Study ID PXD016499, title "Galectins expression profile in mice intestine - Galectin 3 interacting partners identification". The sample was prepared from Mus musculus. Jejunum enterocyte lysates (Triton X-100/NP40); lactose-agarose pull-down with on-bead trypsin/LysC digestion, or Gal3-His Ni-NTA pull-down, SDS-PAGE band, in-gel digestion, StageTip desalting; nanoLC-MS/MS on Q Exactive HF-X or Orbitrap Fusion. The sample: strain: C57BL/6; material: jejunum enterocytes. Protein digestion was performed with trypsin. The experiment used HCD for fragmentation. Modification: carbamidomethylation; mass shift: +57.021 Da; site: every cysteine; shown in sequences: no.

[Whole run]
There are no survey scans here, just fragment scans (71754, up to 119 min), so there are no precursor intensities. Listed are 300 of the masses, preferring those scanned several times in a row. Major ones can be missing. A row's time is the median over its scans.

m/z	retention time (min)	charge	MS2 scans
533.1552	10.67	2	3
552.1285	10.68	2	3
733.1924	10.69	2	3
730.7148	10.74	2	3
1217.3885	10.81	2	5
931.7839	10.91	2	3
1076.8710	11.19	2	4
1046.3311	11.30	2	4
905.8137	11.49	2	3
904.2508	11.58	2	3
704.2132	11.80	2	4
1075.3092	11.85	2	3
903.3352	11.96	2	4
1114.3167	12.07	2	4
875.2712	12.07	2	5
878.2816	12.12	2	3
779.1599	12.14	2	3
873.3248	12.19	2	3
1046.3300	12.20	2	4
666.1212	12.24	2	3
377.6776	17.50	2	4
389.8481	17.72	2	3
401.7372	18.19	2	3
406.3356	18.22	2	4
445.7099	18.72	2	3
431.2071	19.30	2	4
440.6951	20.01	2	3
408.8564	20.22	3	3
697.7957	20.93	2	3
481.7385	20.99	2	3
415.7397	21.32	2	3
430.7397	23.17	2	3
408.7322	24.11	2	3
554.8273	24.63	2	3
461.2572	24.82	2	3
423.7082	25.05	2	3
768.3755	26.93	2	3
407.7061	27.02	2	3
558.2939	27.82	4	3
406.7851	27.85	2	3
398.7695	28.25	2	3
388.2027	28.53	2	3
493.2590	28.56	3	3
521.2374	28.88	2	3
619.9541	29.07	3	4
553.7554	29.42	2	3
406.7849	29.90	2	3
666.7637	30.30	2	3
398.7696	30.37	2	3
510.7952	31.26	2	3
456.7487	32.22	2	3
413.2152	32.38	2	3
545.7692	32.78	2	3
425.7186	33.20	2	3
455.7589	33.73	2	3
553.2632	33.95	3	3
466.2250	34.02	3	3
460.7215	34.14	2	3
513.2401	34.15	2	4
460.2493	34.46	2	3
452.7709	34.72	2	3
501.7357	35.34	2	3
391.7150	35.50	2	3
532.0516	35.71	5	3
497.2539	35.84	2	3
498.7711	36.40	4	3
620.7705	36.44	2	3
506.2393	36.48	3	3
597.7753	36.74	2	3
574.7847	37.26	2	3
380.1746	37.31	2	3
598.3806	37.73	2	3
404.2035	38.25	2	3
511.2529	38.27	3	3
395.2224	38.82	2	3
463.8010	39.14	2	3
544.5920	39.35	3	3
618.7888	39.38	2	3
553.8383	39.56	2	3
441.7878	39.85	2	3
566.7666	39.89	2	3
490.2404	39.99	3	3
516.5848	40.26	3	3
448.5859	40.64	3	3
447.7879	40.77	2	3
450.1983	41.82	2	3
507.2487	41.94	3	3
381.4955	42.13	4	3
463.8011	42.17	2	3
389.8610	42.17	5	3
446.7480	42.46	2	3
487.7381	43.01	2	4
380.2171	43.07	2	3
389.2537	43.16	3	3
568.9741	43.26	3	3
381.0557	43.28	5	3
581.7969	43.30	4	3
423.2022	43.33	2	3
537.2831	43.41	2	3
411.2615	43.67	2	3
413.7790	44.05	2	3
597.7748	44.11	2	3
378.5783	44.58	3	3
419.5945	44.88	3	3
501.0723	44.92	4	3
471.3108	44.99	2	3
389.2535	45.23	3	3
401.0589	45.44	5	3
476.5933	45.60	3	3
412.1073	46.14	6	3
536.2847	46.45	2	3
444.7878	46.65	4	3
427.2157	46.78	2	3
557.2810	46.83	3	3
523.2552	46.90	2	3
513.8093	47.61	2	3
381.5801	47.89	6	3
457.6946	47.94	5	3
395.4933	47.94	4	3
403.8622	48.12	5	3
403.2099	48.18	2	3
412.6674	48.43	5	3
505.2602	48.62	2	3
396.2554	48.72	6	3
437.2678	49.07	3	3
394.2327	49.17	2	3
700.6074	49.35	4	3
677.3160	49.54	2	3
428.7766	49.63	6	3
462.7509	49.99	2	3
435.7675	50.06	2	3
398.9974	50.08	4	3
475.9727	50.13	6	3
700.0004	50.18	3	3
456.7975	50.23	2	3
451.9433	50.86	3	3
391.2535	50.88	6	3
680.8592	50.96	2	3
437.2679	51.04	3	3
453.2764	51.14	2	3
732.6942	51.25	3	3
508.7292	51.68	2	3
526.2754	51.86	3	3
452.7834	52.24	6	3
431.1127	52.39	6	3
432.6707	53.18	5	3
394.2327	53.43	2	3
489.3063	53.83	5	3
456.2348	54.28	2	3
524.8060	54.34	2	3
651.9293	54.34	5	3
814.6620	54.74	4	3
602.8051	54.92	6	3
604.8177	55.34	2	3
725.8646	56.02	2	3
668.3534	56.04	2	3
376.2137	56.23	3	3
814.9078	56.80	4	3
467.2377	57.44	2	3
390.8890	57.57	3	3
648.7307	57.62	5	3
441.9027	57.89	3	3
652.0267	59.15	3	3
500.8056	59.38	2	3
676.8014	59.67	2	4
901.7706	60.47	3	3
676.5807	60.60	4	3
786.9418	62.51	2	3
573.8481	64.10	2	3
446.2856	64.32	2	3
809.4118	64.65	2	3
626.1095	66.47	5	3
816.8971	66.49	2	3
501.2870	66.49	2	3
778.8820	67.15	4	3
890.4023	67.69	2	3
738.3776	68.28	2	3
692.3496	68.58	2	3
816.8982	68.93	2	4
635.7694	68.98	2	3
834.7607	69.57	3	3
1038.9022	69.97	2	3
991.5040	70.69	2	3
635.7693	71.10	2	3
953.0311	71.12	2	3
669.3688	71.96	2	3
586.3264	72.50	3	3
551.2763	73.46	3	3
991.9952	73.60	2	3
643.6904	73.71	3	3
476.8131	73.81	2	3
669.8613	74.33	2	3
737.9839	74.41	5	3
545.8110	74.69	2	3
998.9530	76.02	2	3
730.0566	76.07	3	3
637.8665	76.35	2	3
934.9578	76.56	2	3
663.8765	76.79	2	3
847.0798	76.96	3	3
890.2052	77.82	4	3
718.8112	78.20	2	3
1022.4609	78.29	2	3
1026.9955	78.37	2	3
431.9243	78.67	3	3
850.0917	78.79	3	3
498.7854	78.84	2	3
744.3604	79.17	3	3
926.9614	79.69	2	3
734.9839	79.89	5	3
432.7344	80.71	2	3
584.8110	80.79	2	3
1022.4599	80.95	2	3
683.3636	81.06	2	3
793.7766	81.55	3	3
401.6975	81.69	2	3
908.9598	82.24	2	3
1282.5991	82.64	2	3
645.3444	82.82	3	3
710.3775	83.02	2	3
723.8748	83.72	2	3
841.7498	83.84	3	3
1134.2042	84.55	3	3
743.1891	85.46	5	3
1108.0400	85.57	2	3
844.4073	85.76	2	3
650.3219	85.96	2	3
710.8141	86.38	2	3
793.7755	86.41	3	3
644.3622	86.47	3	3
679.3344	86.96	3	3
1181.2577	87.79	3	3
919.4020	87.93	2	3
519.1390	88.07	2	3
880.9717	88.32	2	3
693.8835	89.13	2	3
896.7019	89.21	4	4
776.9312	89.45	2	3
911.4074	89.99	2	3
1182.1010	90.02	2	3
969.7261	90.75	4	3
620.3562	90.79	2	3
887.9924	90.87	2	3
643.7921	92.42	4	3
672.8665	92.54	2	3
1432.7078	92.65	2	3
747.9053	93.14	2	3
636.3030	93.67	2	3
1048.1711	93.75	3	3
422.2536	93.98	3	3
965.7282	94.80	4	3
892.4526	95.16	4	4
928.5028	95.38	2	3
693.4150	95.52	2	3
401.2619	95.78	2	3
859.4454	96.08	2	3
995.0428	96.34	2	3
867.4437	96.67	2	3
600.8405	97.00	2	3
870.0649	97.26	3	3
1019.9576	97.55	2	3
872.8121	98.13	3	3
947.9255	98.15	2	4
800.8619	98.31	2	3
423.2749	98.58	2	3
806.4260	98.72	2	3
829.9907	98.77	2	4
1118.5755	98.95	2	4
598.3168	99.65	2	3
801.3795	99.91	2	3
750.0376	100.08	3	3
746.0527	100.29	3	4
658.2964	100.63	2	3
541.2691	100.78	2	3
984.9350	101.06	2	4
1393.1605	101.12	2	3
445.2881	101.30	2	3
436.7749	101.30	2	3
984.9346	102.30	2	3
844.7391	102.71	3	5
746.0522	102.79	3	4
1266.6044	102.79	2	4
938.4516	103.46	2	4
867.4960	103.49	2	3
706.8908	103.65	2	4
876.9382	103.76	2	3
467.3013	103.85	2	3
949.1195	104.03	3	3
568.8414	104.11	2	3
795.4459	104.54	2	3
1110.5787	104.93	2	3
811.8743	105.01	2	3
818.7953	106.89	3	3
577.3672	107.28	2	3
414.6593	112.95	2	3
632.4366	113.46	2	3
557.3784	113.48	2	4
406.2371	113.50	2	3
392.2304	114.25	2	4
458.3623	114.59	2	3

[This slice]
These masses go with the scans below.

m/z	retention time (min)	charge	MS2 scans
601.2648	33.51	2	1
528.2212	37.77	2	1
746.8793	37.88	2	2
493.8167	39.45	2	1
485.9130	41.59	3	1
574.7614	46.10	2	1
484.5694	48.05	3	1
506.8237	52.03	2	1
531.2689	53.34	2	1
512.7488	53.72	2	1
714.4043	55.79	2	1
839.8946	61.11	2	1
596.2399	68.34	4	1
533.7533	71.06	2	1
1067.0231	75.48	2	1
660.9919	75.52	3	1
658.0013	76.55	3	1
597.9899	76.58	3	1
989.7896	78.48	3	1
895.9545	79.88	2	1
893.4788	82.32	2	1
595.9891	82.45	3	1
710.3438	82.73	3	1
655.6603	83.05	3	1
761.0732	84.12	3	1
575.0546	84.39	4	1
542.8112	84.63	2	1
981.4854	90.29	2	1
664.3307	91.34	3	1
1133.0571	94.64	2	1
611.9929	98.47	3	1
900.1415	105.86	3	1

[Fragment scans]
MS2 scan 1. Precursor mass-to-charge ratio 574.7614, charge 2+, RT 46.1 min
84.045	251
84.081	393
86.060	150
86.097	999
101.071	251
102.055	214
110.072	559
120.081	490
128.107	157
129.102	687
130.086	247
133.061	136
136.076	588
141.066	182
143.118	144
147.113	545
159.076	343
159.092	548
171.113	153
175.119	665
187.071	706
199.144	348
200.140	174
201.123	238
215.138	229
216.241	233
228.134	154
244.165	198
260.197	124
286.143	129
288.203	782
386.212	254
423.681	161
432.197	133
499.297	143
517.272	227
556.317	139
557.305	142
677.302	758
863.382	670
Peptide matches: {"GEVWCNDIR": "very high, 99%"}
Marked peaks:
m/z 84.045: Imm-E-18
m/z 86.097: Imm-L/I
m/z 102.055: Imm-E
m/z 159.076: a2
m/z 159.092: Imm-W
m/z 175.119: y1
m/z 187.071: b2
m/z 286.143: b3
m/z 288.203: y2
m/z 423.681: y6-17^2
m/z 432.197: y6^2
m/z 517.272: y4
m/z 677.302: y5
m/z 863.382: y6

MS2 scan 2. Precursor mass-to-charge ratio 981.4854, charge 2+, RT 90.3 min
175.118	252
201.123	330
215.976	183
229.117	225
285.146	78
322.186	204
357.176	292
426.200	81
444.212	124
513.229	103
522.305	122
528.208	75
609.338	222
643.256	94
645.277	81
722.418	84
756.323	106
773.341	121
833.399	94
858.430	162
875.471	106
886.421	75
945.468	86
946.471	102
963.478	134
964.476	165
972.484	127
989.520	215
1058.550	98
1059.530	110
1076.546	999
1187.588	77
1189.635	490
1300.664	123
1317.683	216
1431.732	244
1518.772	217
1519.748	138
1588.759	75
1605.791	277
Peptide matches: {"DLQSSNQLSNH[Oxidation]ISSLFR": "high, 90%"}
Marked peaks:
m/z 175.118: y1
m/z 201.123: a2
m/z 229.117: b2
m/z 322.186: y2
m/z 357.176: b3
m/z 426.200: b4-18
m/z 444.212: b4
m/z 513.229: b5-18
m/z 522.305: y4
m/z 609.338: y5
m/z 645.277: b6
m/z 722.418: y6
m/z 756.323: b7-17
m/z 773.341: b7
m/z 858.430: a8
m/z 875.471: y7
m/z 886.421: b8
m/z 972.484: precursor-18^2
m/z 989.520: y8
m/z 1058.550: y9-18
m/z 1059.530: y9-17
m/z 1076.546: y9
m/z 1189.635: y10
m/z 1300.664: y11-17
m/z 1317.683: y11
m/z 1431.732: y12
m/z 1518.772: y13
m/z 1588.759: y14-17
m/z 1605.791: y14

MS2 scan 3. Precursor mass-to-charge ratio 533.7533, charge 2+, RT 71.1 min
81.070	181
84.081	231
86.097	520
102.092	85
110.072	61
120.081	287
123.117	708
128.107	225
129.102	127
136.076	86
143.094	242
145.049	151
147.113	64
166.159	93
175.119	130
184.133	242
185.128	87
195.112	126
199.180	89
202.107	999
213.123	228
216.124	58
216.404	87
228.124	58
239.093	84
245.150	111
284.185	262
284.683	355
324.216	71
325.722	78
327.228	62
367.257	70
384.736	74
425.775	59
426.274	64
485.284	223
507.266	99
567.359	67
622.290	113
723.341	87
Peptide matches: {"[Acetyl]-LGMTDAFGGR": "moderate, 65%", "anything else": "very low, 35%"}
Marked peaks:
m/z 86.097: Imm-L/I
m/z 120.081: Imm-F
m/z 128.107: a1
m/z 175.119: y1
m/z 185.128: a2
m/z 195.112: b2-18
m/z 213.123: b2
m/z 507.266: y5
m/z 622.290: y6
m/z 723.341: y7

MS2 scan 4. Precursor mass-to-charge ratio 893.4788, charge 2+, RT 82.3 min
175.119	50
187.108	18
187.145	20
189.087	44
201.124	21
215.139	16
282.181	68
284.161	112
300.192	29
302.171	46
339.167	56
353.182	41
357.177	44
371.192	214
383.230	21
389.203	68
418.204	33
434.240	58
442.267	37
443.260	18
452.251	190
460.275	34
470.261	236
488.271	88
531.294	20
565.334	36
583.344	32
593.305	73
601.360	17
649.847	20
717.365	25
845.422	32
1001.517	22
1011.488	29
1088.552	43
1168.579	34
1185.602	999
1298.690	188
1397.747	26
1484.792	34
Peptide matches: {"STLSVIPSGVQWIQDR": "very high, 99%"}
Marked peaks:
m/z 175.119: y1
m/z 187.108: int(SV)
m/z 187.145: int(TL-28)
m/z 189.087: b2
m/z 201.124: int(LS)
m/z 215.139: int(TL)
m/z 282.181: int(LSV-18)
m/z 284.161: b3-18
m/z 300.192: int(LSV)
m/z 302.171: b3
m/z 357.177: int(IQD)
m/z 371.192: b4-18
m/z 389.203: b4
m/z 418.204: y3
m/z 460.275: a5
m/z 470.261: b5-18
m/z 488.271: b5
m/z 531.294: y4
m/z 583.344: b6-18
m/z 593.305: y10^2
m/z 601.360: b6
m/z 649.847: y11^2
m/z 717.365: y5
m/z 845.422: y6
m/z 1001.517: y8
m/z 1088.552: y9
m/z 1168.579: y10-17
m/z 1185.602: y10
m/z 1298.690: y11
m/z 1397.747: y12
m/z 1484.792: y13

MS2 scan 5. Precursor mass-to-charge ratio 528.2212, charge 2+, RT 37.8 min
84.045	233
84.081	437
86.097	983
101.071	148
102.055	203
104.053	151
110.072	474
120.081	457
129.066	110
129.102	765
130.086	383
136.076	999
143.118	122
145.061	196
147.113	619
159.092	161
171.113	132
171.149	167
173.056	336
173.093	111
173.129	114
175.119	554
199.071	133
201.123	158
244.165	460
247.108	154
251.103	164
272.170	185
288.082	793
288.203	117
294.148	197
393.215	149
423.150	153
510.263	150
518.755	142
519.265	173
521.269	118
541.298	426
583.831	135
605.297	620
Peptide matches: {"N[Deamidated]GDYPDVM[Oxidation]K": "very high, 98%"}
Marked peaks:
m/z 84.081: Imm-K-17
m/z 104.053: Imm-M
m/z 129.102: y1-18
m/z 130.086: y1-17
m/z 136.076: Imm-Y
m/z 145.061: a2
m/z 147.113: y1
m/z 173.056: b2
m/z 288.082: b3
m/z 294.148: y2
m/z 393.215: y3
m/z 541.298: y5-64
m/z 605.297: y5

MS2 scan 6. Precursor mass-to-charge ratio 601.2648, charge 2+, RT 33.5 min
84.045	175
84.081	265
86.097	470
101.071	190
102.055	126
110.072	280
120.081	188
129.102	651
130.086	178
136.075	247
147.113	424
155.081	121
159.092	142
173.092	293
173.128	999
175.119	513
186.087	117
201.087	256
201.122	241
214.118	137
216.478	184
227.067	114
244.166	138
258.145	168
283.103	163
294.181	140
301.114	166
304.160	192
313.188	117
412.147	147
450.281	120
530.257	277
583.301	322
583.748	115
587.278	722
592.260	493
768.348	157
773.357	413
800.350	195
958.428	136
Peptide matches: {"QN[Deamidated]GQWGPEER": "very high, 98%"}
Marked peaks:
m/z 84.045: Imm-E-18
m/z 101.071: a1
m/z 102.055: Imm-E
m/z 159.092: Imm-W
m/z 175.119: y1
m/z 227.067: b2-17
m/z 283.103: b3-18
m/z 301.114: b3
m/z 304.160: y2
m/z 412.147: b4-17
m/z 530.257: y4
m/z 587.278: y5
m/z 592.260: precursor-18^2
m/z 773.357: y6
m/z 958.428: y8

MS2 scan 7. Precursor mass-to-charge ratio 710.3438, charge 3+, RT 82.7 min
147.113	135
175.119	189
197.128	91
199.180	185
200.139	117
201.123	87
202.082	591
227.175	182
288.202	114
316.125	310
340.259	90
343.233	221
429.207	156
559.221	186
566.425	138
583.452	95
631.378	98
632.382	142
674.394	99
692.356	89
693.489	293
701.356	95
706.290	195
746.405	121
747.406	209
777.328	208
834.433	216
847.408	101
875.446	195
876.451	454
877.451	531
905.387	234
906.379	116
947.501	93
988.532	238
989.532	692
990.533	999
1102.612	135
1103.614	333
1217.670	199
Peptide matches: {"EGAAHAFAQYNLDQFTPVK + a sodium ion in place of a proton (+21.982 Da) (site open)": "low, 40%", "anything else": "low, 60%"}
Marked peaks:
m/z 147.113: y1
m/z 343.233: y3
m/z 559.221: b6
m/z 706.290: b7
m/z 777.328: b8
m/z 834.433: y7
m/z 905.387: b9

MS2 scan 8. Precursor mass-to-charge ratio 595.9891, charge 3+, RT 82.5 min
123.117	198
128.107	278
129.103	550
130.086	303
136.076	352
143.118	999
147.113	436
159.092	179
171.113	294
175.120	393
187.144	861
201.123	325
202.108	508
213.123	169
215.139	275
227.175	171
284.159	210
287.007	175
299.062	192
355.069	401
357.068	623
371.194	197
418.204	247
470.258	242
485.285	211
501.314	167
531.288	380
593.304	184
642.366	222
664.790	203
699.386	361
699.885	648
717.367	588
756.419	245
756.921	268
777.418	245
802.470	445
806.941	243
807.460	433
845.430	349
Same neutral mass as scan 4, at another charge and at about the same time. Shared peaks include scan 4's y1, y3, y4, y5, y6 and y10^2.
Peptide matches: {"STLSVIPSGVQWIQDR": "high, 90%"}
Marked peaks:
m/z 159.092: Imm-W
m/z 175.120: y1
m/z 284.159: b3-18
m/z 371.194: b4-18
m/z 418.204: y3
m/z 470.258: b5-18
m/z 531.288: y4
m/z 593.304: y10^2
m/z 699.386: y12^2
m/z 717.367: y5
m/z 845.430: y6

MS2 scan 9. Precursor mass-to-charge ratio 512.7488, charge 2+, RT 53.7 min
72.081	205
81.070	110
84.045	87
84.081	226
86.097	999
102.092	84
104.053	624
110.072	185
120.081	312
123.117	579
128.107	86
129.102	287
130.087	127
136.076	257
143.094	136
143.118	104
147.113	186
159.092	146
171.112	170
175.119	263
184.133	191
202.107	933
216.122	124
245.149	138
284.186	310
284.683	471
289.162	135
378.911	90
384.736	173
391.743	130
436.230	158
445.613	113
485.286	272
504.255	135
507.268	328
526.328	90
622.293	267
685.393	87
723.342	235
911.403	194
Peptide matches: {"LGMTDAFGGR": "very high, 99%"}
Marked peaks:
m/z 86.097: Imm-L/I
m/z 104.053: Imm-M
m/z 120.081: Imm-F
m/z 143.118: a2
m/z 171.112: b2
m/z 175.119: y1
m/z 289.162: y3
m/z 436.230: y4
m/z 507.268: y5
m/z 622.293: y6
m/z 723.342: y7
m/z 911.403: y9

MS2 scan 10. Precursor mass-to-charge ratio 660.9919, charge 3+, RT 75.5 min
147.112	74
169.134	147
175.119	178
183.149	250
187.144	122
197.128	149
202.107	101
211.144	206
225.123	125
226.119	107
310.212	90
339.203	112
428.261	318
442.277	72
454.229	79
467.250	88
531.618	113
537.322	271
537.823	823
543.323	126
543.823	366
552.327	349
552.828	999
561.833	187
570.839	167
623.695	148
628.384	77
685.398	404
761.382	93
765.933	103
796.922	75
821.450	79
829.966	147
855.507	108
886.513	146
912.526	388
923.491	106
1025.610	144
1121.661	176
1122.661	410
Peptide matches: {"EGDSPQLM[Oxidation]AIMNHVLGPR": "low, 50%", "EGDSPQLMAIM[Oxidation]NHVLGPR": "very low, 5%", "anything else": "low, 45%"}
The site of the modification is ambiguous.
Marked peaks for the first candidate:
m/z 175.119: y1
m/z 442.277: y4
m/z 796.922: y14^2
m/z 923.491: y8
Probably mixed in: LPLQDVYKIGGIGTVPVGR (3+, m/z 661.39): b2 211.144, y4 428.261, y7 685.398, y9 855.507, y10 912.526, y11 1025.610

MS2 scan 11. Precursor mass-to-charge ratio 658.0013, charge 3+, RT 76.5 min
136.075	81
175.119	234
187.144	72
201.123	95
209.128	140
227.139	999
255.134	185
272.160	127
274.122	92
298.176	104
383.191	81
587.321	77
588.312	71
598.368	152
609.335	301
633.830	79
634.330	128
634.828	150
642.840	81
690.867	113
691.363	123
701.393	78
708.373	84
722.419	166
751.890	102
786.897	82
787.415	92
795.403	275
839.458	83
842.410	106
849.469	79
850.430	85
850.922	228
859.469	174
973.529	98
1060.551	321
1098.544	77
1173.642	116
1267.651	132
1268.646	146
Against scan 2, this peptide measures about 10.03 Da heavier. Recurring here: scan 2's y1, y5 and y6.
Peptide matches: {"[Delta:H(2)C(2)]-DLQSSNQLSNHISSLFR": "high, 85%", "anything else": "very low, 15%"}
Marked peaks:
m/z 175.119: y1
m/z 201.123: int(LS)
m/z 227.139: a2
m/z 255.134: b2
m/z 383.191: b3
m/z 587.321: y10^2
m/z 609.335: y5
m/z 642.840: y11-17^2
m/z 708.373: y12^2
m/z 722.419: y6
m/z 751.890: y13^2
m/z 786.897: y14-17^2
m/z 795.403: y14^2
m/z 850.430: y15-18^2
m/z 850.922: y15-17^2
m/z 859.469: y7
m/z 973.529: y8
m/z 1060.551: y9
m/z 1173.642: y10

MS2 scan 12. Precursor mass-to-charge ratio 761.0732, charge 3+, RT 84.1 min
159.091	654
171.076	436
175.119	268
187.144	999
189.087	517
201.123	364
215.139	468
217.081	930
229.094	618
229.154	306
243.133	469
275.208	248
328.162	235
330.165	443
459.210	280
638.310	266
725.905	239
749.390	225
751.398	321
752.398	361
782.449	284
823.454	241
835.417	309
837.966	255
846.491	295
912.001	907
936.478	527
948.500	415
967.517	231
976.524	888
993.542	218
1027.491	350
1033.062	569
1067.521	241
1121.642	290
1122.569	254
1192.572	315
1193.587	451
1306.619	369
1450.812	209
Peptide matches: {"TDLEMQIESLKEELAYLKK": "very high, 99%"}
Marked peaks:
m/z 189.087: a2
m/z 201.123: int(SL)
m/z 217.081: b2
m/z 243.133: int(LE)
m/z 275.208: y2
m/z 330.165: b3
m/z 459.210: b4
m/z 725.905: y12^2
m/z 782.449: y13^2
m/z 837.966: y14-17^2
m/z 846.491: y14^2
m/z 912.001: y15^2
m/z 967.517: y16-18^2
m/z 976.524: y16^2
m/z 993.542: y8
m/z 1033.062: y17^2
m/z 1121.642: y9
m/z 1450.812: y12
Probably mixed in: TLNDELEIIEGM[Oxidation]K (2+, m/z 760.88): b2 215.139, y7 835.417, y8 948.500, y10 1192.572, y11 1306.619

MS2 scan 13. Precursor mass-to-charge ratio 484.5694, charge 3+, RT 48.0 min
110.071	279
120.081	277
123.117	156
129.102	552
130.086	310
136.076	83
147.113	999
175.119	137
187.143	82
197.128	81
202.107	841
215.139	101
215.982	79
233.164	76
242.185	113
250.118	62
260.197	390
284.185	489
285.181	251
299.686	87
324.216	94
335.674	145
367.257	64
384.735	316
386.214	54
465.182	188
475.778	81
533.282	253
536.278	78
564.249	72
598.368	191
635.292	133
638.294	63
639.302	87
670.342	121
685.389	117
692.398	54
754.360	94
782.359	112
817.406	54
Peptide matches: {"RGNDVAFHFNPR + a sodium ion in place of a proton (+21.982 Da) (site open)": "high, 90%"}
Marked peaks:
m/z 110.071: Imm-H
m/z 120.081: Imm-F
m/z 175.119: y1
m/z 335.674: y5^2
m/z 386.214: y3
m/z 465.182: b4
m/z 533.282: y4
m/z 564.249: b5
m/z 635.292: b6
m/z 639.302: b11^2
m/z 670.342: y5
m/z 754.360: a7
m/z 782.359: b7
m/z 817.406: y6

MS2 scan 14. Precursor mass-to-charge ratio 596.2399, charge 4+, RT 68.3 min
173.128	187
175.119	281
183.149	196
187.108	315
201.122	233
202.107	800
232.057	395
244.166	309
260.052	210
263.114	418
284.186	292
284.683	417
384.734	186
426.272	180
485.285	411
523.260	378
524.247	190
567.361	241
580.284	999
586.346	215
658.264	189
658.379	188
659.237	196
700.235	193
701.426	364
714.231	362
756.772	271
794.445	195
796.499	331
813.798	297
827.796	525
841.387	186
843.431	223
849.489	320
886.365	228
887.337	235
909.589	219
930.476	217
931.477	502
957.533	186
Peptide matches: no peptide assigned

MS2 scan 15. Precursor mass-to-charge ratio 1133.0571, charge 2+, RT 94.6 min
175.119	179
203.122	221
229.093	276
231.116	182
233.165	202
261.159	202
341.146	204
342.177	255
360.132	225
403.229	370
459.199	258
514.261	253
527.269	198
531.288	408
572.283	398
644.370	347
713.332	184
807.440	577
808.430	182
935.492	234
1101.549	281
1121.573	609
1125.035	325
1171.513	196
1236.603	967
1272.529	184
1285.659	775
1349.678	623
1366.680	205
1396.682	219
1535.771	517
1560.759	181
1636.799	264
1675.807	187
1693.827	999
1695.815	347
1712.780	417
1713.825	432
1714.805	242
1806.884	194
Peptide matches: {"VMNNLGTWIDWQYLQNAAK": "very high, 99%"}
Marked peaks:
m/z 203.122: a2
m/z 229.093: int(NN)
m/z 231.116: b2
m/z 342.177: int(NNL)
m/z 360.132: int(MNN)
m/z 403.229: y4
m/z 459.199: b4
m/z 514.261: y5-17
m/z 531.288: y5
m/z 572.283: b5
m/z 644.370: y6
m/z 713.332: b7-17
m/z 807.440: y7
m/z 935.492: y8
m/z 1121.573: y9
m/z 1236.603: y10
m/z 1349.678: y11
m/z 1535.771: y12
m/z 1636.799: y13
m/z 1675.807: y14-18
m/z 1693.827: y14

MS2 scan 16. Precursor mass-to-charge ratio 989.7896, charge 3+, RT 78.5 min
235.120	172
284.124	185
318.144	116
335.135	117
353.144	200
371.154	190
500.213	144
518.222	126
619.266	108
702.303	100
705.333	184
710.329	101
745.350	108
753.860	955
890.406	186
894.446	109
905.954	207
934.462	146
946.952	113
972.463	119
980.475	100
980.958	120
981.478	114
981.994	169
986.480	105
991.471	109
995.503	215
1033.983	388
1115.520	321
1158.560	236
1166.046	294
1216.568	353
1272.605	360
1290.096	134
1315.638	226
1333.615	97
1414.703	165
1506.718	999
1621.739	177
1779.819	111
Peptide matches: {"EATSFTTYSSLSADPHNYTMQEFALR": "very high, 99%"}
Marked peaks:
m/z 235.120: int(PH)
m/z 284.124: b3-18
m/z 371.154: b4-18
m/z 518.222: b5-18
m/z 619.266: b6-18
m/z 705.333: y11^2
m/z 745.350: y12-17^2
m/z 753.860: y12^2
m/z 890.406: y15^2
m/z 894.446: y7
m/z 946.952: y16^2
m/z 981.478: y17-18^2
m/z 995.503: y8
m/z 1033.983: y18^2
m/z 1115.520: y19^2
m/z 1158.560: y9
m/z 1166.046: y20^2
m/z 1216.568: y21^2
m/z 1272.605: y10
m/z 1290.096: y22^2
m/z 1333.615: y23^2
m/z 1506.718: y12
m/z 1621.739: y13
m/z 1779.819: y15

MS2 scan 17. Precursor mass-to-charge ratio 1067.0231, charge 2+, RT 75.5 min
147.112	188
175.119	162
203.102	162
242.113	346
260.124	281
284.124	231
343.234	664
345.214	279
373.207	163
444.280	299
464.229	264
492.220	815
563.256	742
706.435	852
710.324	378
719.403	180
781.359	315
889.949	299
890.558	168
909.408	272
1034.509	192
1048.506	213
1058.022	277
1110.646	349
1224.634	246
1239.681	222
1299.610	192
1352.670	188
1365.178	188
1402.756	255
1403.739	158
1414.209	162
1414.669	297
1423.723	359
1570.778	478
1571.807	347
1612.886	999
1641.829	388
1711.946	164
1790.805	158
Peptide matches: {"[Delta:H(2)C(2)]-EGAAHAFAQYNLDQFTPVK": "moderate, 80%", "anything else": "very low, 20%"}
Marked peaks:
m/z 147.112: y1
m/z 284.124: b3
m/z 343.234: y3
m/z 444.280: y4
m/z 492.220: b5
m/z 563.256: b6
m/z 710.324: b7
m/z 719.403: y6
m/z 781.359: b8
m/z 889.949: y15^2
m/z 909.408: b9
m/z 1058.022: precursor-18^2
m/z 1224.634: y10
m/z 1299.610: b12
m/z 1352.670: y11
m/z 1423.723: y12
m/z 1570.778: y13
m/z 1641.829: y14
m/z 1790.805: b16

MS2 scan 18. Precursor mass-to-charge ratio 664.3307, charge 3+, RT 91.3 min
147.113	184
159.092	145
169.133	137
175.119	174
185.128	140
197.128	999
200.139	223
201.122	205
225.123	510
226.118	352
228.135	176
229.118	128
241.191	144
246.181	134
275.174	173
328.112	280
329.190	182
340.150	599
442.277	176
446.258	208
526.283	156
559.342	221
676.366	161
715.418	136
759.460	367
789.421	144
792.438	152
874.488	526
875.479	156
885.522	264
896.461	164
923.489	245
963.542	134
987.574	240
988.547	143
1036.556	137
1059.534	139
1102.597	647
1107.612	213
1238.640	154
Peptide matches: {"[Delta:H(2)C(2)]-EGDSPQLMAIMNHVLGPR": "high, 85%", "anything else": "very low, 15%"}
Marked peaks:
m/z 175.119: y1
m/z 328.112: b3
m/z 329.190: y3
m/z 442.277: y4
m/z 676.366: y12^2
m/z 792.438: y7
m/z 923.489: y8
m/z 1036.556: y9
m/z 1107.612: y10
m/z 1238.640: y11

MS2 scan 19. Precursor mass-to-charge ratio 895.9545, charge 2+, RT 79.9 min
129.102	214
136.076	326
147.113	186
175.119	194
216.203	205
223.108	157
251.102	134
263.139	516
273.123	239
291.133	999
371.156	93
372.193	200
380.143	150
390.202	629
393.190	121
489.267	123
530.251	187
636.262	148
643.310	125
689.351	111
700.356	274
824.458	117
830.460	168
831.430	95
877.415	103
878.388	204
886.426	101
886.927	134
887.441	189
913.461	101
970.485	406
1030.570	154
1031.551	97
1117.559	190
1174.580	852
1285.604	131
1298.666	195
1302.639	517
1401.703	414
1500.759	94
Peptide matches: not identified

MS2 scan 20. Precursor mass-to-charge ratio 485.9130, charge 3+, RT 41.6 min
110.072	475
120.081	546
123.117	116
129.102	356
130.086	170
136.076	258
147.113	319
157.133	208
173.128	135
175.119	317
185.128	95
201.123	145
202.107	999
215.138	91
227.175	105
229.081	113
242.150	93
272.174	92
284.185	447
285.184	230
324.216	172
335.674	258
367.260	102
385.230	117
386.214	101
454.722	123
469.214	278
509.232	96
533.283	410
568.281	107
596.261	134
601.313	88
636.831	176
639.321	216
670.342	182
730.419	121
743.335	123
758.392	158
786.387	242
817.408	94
Relative to scan 13, this peptide measures about 4.03 Da heavier. The peaks in common include scan 13's y1, y3, y4, y5, y5^2 and y6. Shifted by that mass: that scan's b4 to 469.214, b5 to 568.281, b6 to 639.321, b7 to 786.387.
Peptide matches: {"[Delta:H(2)C(2)]-RGNDVAFHFNPR": "low, 60%", "anything else": "low, 40%"}
Marked peaks:
m/z 110.072: Imm-H
m/z 120.081: Imm-F
m/z 175.119: y1
m/z 272.174: y2
m/z 335.674: y5^2
m/z 386.214: y3
m/z 469.214: b4
m/z 533.283: y4
m/z 568.281: b5
m/z 639.321: b6
m/z 670.342: y5
m/z 758.392: a7
m/z 786.387: b7
m/z 817.408: y6

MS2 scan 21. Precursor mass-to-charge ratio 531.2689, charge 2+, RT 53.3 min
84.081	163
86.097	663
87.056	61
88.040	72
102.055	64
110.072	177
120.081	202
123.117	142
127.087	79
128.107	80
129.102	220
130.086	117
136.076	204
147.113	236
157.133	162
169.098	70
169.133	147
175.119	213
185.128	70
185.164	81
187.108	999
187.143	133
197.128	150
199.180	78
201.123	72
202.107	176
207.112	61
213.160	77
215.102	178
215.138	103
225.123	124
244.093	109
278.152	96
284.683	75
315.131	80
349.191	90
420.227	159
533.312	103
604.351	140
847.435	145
Peptide matches: {"DVNEAIAAMK": "very high, 99%"}
Marked peaks:
m/z 84.081: Imm-K-17
m/z 86.097: Imm-L/I
m/z 87.056: Imm-N
m/z 88.040: a1
m/z 102.055: Imm-E
m/z 129.102: y1-18
m/z 130.086: y1-17
m/z 147.113: y1
m/z 157.133: int(AI-28)
m/z 185.128: int(AI)
m/z 187.108: a2
m/z 215.102: b2
m/z 244.093: int(NE)
m/z 278.152: y2
m/z 315.131: int(NEA)
m/z 349.191: y3
m/z 420.227: y4
m/z 533.312: y5
m/z 604.351: y6
m/z 847.435: y8

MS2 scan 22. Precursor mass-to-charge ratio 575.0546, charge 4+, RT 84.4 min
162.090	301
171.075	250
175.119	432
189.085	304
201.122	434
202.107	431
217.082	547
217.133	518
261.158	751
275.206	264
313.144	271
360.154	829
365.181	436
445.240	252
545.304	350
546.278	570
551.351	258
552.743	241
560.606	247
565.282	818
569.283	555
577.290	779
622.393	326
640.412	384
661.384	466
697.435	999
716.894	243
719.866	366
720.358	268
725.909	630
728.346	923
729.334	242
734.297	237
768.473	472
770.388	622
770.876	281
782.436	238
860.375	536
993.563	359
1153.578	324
Against scan 12, this peptide measures about 15.99 Da heavier. Shared peaks include scan 12's b2, y2, y8, y12^2 and y13^2.
Peptide matches: {"TDLEM[Oxidation]QIESLKEELAYLKK": "high, 90%"}
Marked peaks:
m/z 189.085: a2
m/z 217.082: b2
m/z 275.206: y2
m/z 551.351: y4
m/z 622.393: y5
m/z 661.384: y11^2
m/z 716.894: y12-18^2
m/z 725.909: y12^2
m/z 734.297: b6
m/z 782.436: y13^2
m/z 993.563: y8

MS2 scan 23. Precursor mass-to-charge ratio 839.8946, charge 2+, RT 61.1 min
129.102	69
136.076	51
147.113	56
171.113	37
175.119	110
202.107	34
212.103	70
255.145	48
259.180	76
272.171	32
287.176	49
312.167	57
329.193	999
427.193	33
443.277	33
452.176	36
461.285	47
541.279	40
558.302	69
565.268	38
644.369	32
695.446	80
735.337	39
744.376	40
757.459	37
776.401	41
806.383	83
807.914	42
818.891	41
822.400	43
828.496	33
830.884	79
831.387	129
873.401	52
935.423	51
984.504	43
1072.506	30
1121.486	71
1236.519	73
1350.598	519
Peptide matches: {"[Delta:H(2)C(2)]-IFRDGEEAGAYDGPR": "high, 85%", "anything else": "very low, 15%"}
Marked peaks:
m/z 136.076: Imm-Y
m/z 175.119: y1
m/z 255.145: y2-17
m/z 259.180: a2
m/z 272.171: y2
m/z 287.176: b2
m/z 312.167: y3-17
m/z 329.193: y3
m/z 427.193: y4-17
m/z 443.277: b3
m/z 541.279: b4-17
m/z 558.302: b4
m/z 735.337: y7
m/z 806.383: y8
m/z 830.884: precursor-18^2
m/z 831.387: precursor-17^2
m/z 935.423: y9
m/z 1072.506: b10
m/z 1121.486: y11
m/z 1236.519: y12
m/z 1350.598: b12

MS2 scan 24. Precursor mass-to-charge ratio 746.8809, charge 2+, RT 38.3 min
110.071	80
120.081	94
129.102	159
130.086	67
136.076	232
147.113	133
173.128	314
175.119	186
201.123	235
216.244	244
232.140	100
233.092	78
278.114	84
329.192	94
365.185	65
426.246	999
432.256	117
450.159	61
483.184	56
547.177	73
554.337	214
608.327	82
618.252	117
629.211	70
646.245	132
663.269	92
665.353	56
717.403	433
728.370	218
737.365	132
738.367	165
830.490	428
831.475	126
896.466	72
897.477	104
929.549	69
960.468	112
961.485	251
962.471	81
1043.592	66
Peptide matches: {"YNGDNVIYKPPGR": "very high, 99%"}
Marked peaks:
m/z 136.076: Imm-Y
m/z 175.119: y1
m/z 232.140: y2
m/z 278.114: b2
m/z 329.192: y3
m/z 426.246: y4
m/z 450.159: b4
m/z 547.177: b5-17
m/z 554.337: y5
m/z 608.327: y11^2
m/z 646.245: b6-17
m/z 663.269: b6
m/z 665.353: y12^2
m/z 717.403: y6
m/z 738.367: precursor-17^2
m/z 830.490: y7
m/z 929.549: y8
m/z 1043.592: y9

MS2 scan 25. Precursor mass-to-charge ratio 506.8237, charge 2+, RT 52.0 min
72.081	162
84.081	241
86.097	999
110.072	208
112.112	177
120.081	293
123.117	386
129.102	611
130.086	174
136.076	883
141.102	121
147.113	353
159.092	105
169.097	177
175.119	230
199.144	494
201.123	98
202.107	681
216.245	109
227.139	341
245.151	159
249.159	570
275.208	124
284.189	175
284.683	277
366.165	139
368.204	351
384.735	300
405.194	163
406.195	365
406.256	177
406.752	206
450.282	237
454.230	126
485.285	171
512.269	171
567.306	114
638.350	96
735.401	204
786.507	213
Peptide matches: {"[Delta:H(2)C(2)]-ISGVELLKK": "low, 50%", "anything else": "low, 50%"}
Marked peaks:
m/z 72.081: Imm-V
m/z 84.081: Imm-K-17
m/z 86.097: Imm-L/I
m/z 112.112: a1
m/z 129.102: y1-18
m/z 130.086: y1-17
m/z 147.113: y1
m/z 199.144: a2
m/z 227.139: b2
m/z 275.208: y2
m/z 512.269: b5
m/z 786.507: y7

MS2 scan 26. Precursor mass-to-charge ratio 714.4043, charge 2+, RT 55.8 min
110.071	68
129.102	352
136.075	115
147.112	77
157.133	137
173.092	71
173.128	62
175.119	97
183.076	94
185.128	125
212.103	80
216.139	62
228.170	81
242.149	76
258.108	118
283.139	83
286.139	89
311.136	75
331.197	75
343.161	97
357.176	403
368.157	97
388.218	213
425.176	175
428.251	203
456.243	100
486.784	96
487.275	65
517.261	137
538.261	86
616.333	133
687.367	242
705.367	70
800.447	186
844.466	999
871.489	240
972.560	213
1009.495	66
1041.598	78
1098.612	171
Peptide matches: {"AGLDVKPFITNPR": "high, 90%"}
Marked peaks:
m/z 175.119: y1
m/z 242.149: b3
m/z 286.139: int(GLD)
m/z 357.176: b4
m/z 428.251: a5
m/z 456.243: b5
m/z 486.784: y8^2
m/z 844.466: y7
m/z 972.560: y8
Probably mixed in: EAGAGGLAIAVEGPSK (2+, m/z 713.88): y1 147.112, b3 258.108, y3 331.197, y4 388.218, y5 517.261, y6 616.333, y7 687.367, y8 800.447, y9 871.489, y11 1041.598, y12 1098.612

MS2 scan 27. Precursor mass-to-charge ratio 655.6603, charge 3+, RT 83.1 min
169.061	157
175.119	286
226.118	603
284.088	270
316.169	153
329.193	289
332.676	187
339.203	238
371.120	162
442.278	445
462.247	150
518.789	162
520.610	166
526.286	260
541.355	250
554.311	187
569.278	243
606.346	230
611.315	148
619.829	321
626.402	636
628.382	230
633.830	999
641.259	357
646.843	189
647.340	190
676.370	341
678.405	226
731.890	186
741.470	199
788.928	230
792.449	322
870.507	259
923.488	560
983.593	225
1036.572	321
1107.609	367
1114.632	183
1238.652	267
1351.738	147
Against scan 18, the neutral mass is about 26.01 Da lighter. Recurring here: scan 18's y3, y4, y7, y8, y9, y10, y11 and y12^2.
Peptide matches: {"EGDSPQLMAIMNHVLGPR": "very high, 99%"}
Marked peaks:
m/z 169.061: b2-18
m/z 175.119: y1
m/z 226.118: int(PQ)
m/z 284.088: b3-18
m/z 316.169: int(LMA)
m/z 329.193: y3
m/z 339.203: int(PQL)
m/z 371.120: b4-18
m/z 442.278: y4
m/z 462.247: y8^2
m/z 518.789: y9^2
m/z 554.311: y10^2
m/z 611.315: y11-17^2
m/z 619.829: y11^2
m/z 676.370: y12^2
m/z 678.405: y6
m/z 731.890: y13-17^2
m/z 788.928: y14^2
m/z 792.449: y7
m/z 923.488: y8
m/z 1036.572: y9
m/z 1107.609: y10
m/z 1238.652: y11
m/z 1351.738: y12
Probably mixed in: VPMLELSVPGIR (2+, m/z 655.88): y6 628.382, y8 870.507, y9 983.593, y10 1114.632

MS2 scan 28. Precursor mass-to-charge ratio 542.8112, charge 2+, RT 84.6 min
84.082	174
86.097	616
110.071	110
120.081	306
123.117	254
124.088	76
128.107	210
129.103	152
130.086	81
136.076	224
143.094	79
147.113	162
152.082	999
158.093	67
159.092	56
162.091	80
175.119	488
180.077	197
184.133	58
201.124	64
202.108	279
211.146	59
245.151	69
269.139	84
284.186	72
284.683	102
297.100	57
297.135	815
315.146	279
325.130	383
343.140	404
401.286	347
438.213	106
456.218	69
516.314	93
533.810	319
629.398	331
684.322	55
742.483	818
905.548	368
Peptide matches: {"[Acetyl]-HYILDLLR": "high, 85%", "anything else": "very low, 15%"}
Marked peaks:
m/z 86.097: Imm-L/I
m/z 110.071: Imm-H
m/z 136.076: Imm-Y
m/z 152.082: a1
m/z 158.093: y1-17
m/z 175.119: y1
m/z 180.077: b1
m/z 315.146: a2
m/z 325.130: b2-18
m/z 343.140: b2
m/z 401.286: y3
m/z 438.213: b3-18
m/z 516.314: y4
m/z 533.810: precursor-18^2
m/z 629.398: y5
m/z 742.483: y6
m/z 905.548: y7

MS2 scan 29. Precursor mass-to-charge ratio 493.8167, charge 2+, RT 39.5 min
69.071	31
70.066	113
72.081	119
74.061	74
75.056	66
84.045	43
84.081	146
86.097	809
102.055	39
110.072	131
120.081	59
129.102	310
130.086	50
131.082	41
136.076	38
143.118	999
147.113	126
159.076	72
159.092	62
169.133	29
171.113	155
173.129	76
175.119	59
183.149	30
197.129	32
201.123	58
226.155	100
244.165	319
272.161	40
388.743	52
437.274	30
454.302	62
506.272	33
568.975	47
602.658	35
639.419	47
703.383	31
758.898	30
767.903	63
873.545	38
Peptide matches: {"ISGVELLKK": "high, 90%"}
Marked peaks:
m/z 72.081: Imm-V
m/z 84.045: Imm-E-18
m/z 84.081: Imm-K-17
m/z 86.097: Imm-L/I
m/z 102.055: Imm-E
m/z 129.102: y1-18
m/z 130.086: y1-17
m/z 147.113: y1
m/z 173.129: a2
m/z 201.123: b2
m/z 437.274: y8^2
m/z 873.545: y8

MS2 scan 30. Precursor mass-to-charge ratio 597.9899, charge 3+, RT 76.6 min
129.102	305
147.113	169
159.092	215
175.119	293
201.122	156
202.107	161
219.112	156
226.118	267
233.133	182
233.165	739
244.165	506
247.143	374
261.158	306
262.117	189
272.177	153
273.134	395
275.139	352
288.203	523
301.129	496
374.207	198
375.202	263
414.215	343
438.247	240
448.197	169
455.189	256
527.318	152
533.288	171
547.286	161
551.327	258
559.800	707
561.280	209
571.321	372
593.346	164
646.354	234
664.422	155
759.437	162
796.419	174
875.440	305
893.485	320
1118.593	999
Peptide matches: {"LFNWIPQNDLLGHPK": "very high, 99%"}
Marked peaks:
m/z 129.102: y1-18
m/z 147.113: y1
m/z 159.092: Imm-W
m/z 226.118: int(PQ)
m/z 233.165: a2
m/z 244.165: y2
m/z 261.158: b2
m/z 262.117: int(FN)
m/z 273.134: int(NW-28)
m/z 301.129: int(NW)
m/z 375.202: b3
m/z 414.215: int(NWI)
m/z 438.247: y4
m/z 448.197: int(FNW)
m/z 455.189: int(PQND)
m/z 533.288: a4
m/z 551.327: y5
m/z 559.800: y10^2
m/z 561.280: b4
m/z 893.485: y8
m/z 1118.593: y10

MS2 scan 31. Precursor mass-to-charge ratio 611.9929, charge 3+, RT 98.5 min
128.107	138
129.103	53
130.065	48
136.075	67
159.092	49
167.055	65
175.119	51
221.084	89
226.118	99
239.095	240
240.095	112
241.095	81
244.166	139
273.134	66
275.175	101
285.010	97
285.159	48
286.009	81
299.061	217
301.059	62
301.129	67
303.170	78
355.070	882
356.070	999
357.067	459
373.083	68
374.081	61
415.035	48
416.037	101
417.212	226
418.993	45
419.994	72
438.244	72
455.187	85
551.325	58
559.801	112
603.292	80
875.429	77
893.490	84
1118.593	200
Compared with scan 30, the neutral mass is about 42.01 Da heavier. Recurring here: scan 30's y2, y4, y5, y8, y10 and y10^2. Moved by the same mass: that scan's b2 to 303.170, b3 to 417.212, b4 to 603.292.
Peptide matches: {"[Acetyl]-LFNWIPQNDLLGHPK": "high, 85%", "anything else": "very low, 15%"}
Marked peaks:
m/z 128.107: a1
m/z 129.103: y1-18
m/z 159.092: Imm-W
m/z 244.166: y2
m/z 275.175: a2
m/z 285.159: b2-18
m/z 303.170: b2
m/z 417.212: b3
m/z 438.244: y4
m/z 455.187: int(PQND)
m/z 551.325: y5
m/z 559.801: y10^2
m/z 603.292: b4
m/z 893.490: y8
m/z 1118.593: y10

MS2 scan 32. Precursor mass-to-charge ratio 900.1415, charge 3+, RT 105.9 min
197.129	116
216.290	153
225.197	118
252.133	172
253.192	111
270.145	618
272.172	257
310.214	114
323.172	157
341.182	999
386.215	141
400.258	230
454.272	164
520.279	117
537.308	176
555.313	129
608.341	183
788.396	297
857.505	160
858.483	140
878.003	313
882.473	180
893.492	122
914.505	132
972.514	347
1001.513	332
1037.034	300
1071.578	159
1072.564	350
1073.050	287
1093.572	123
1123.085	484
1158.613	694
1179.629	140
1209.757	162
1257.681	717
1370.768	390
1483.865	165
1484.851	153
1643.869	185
Peptide matches: {"[Acetyl]-INALTAASEAACLIVSVDETIKNPR": "high, 85%", "anything else": "very low, 15%"}
Marked peaks:
m/z 252.133: b2-18
m/z 270.145: b2
m/z 272.172: y2
m/z 323.172: b3-18
m/z 341.182: b3
m/z 386.215: y3
m/z 454.272: b4
m/z 537.308: b5-18
m/z 555.313: b5
m/z 608.341: b6-18
m/z 893.492: y16^2
m/z 972.514: y8
m/z 1001.513: y18^2
m/z 1037.034: y19^2
m/z 1071.578: y9
m/z 1072.564: y20^2
m/z 1123.085: y21^2
m/z 1158.613: y10
m/z 1179.629: y22^2
m/z 1257.681: y11
m/z 1370.768: y12
m/z 1483.865: y13
m/z 1643.869: y14

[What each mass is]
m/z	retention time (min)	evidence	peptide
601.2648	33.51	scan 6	QN[Deamidated]GQWGPEER
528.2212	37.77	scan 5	N[Deamidated]GDYPDVM[Oxidation]K
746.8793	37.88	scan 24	YNGDNVIYKPPGR
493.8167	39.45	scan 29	ISGVELLKK
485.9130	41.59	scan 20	[Delta:H(2)C(2)]-RGNDVAFHFNPR (uncertain)
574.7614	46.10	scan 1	GEVWCNDIR
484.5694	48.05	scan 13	RGNDVAFHFNPR, carrying a sodium ion in place of a proton (+21.982 Da) at an undetermined site
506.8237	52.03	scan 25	[Delta:H(2)C(2)]-ISGVELLKK (uncertain)
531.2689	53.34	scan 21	DVNEAIAAMK
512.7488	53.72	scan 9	LGMTDAFGGR
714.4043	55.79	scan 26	AGLDVKPFITNPR
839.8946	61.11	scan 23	[Delta:H(2)C(2)]-IFRDGEEAGAYDGPR
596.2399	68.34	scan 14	unknown
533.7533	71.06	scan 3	[Acetyl]-LGMTDAFGGR (uncertain)
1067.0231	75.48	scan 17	[Delta:H(2)C(2)]-EGAAHAFAQYNLDQFTPVK (uncertain)
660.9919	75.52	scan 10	EGDSPQLM[Oxidation]AIMNHVLGPR (uncertain)
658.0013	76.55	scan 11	[Delta:H(2)C(2)]-DLQSSNQLSNHISSLFR
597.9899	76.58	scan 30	LFNWIPQNDLLGHPK
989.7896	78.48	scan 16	EATSFTTYSSLSADPHNYTMQEFALR
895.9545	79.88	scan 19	unknown
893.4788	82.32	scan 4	STLSVIPSGVQWIQDR
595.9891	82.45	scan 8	STLSVIPSGVQWIQDR
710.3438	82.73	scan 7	EGAAHAFAQYNLDQFTPVK and a sodium ion in place of a proton (+21.982 Da), position not fixed by the fragments (only a guess)
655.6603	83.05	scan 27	EGDSPQLMAIMNHVLGPR
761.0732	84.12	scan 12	TDLEMQIESLKEELAYLKK
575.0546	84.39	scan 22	TDLEM[Oxidation]QIESLKEELAYLKK
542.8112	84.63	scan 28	[Acetyl]-HYILDLLR
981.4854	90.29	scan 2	DLQSSNQLSNH[Oxidation]ISSLFR
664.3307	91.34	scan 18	[Delta:H(2)C(2)]-EGDSPQLMAIMNHVLGPR
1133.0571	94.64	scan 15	VMNNLGTWIDWQYLQNAAK
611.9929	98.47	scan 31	[Acetyl]-LFNWIPQNDLLGHPK
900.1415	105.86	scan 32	[Acetyl]-INALTAASEAACLIVSVDETIKNPR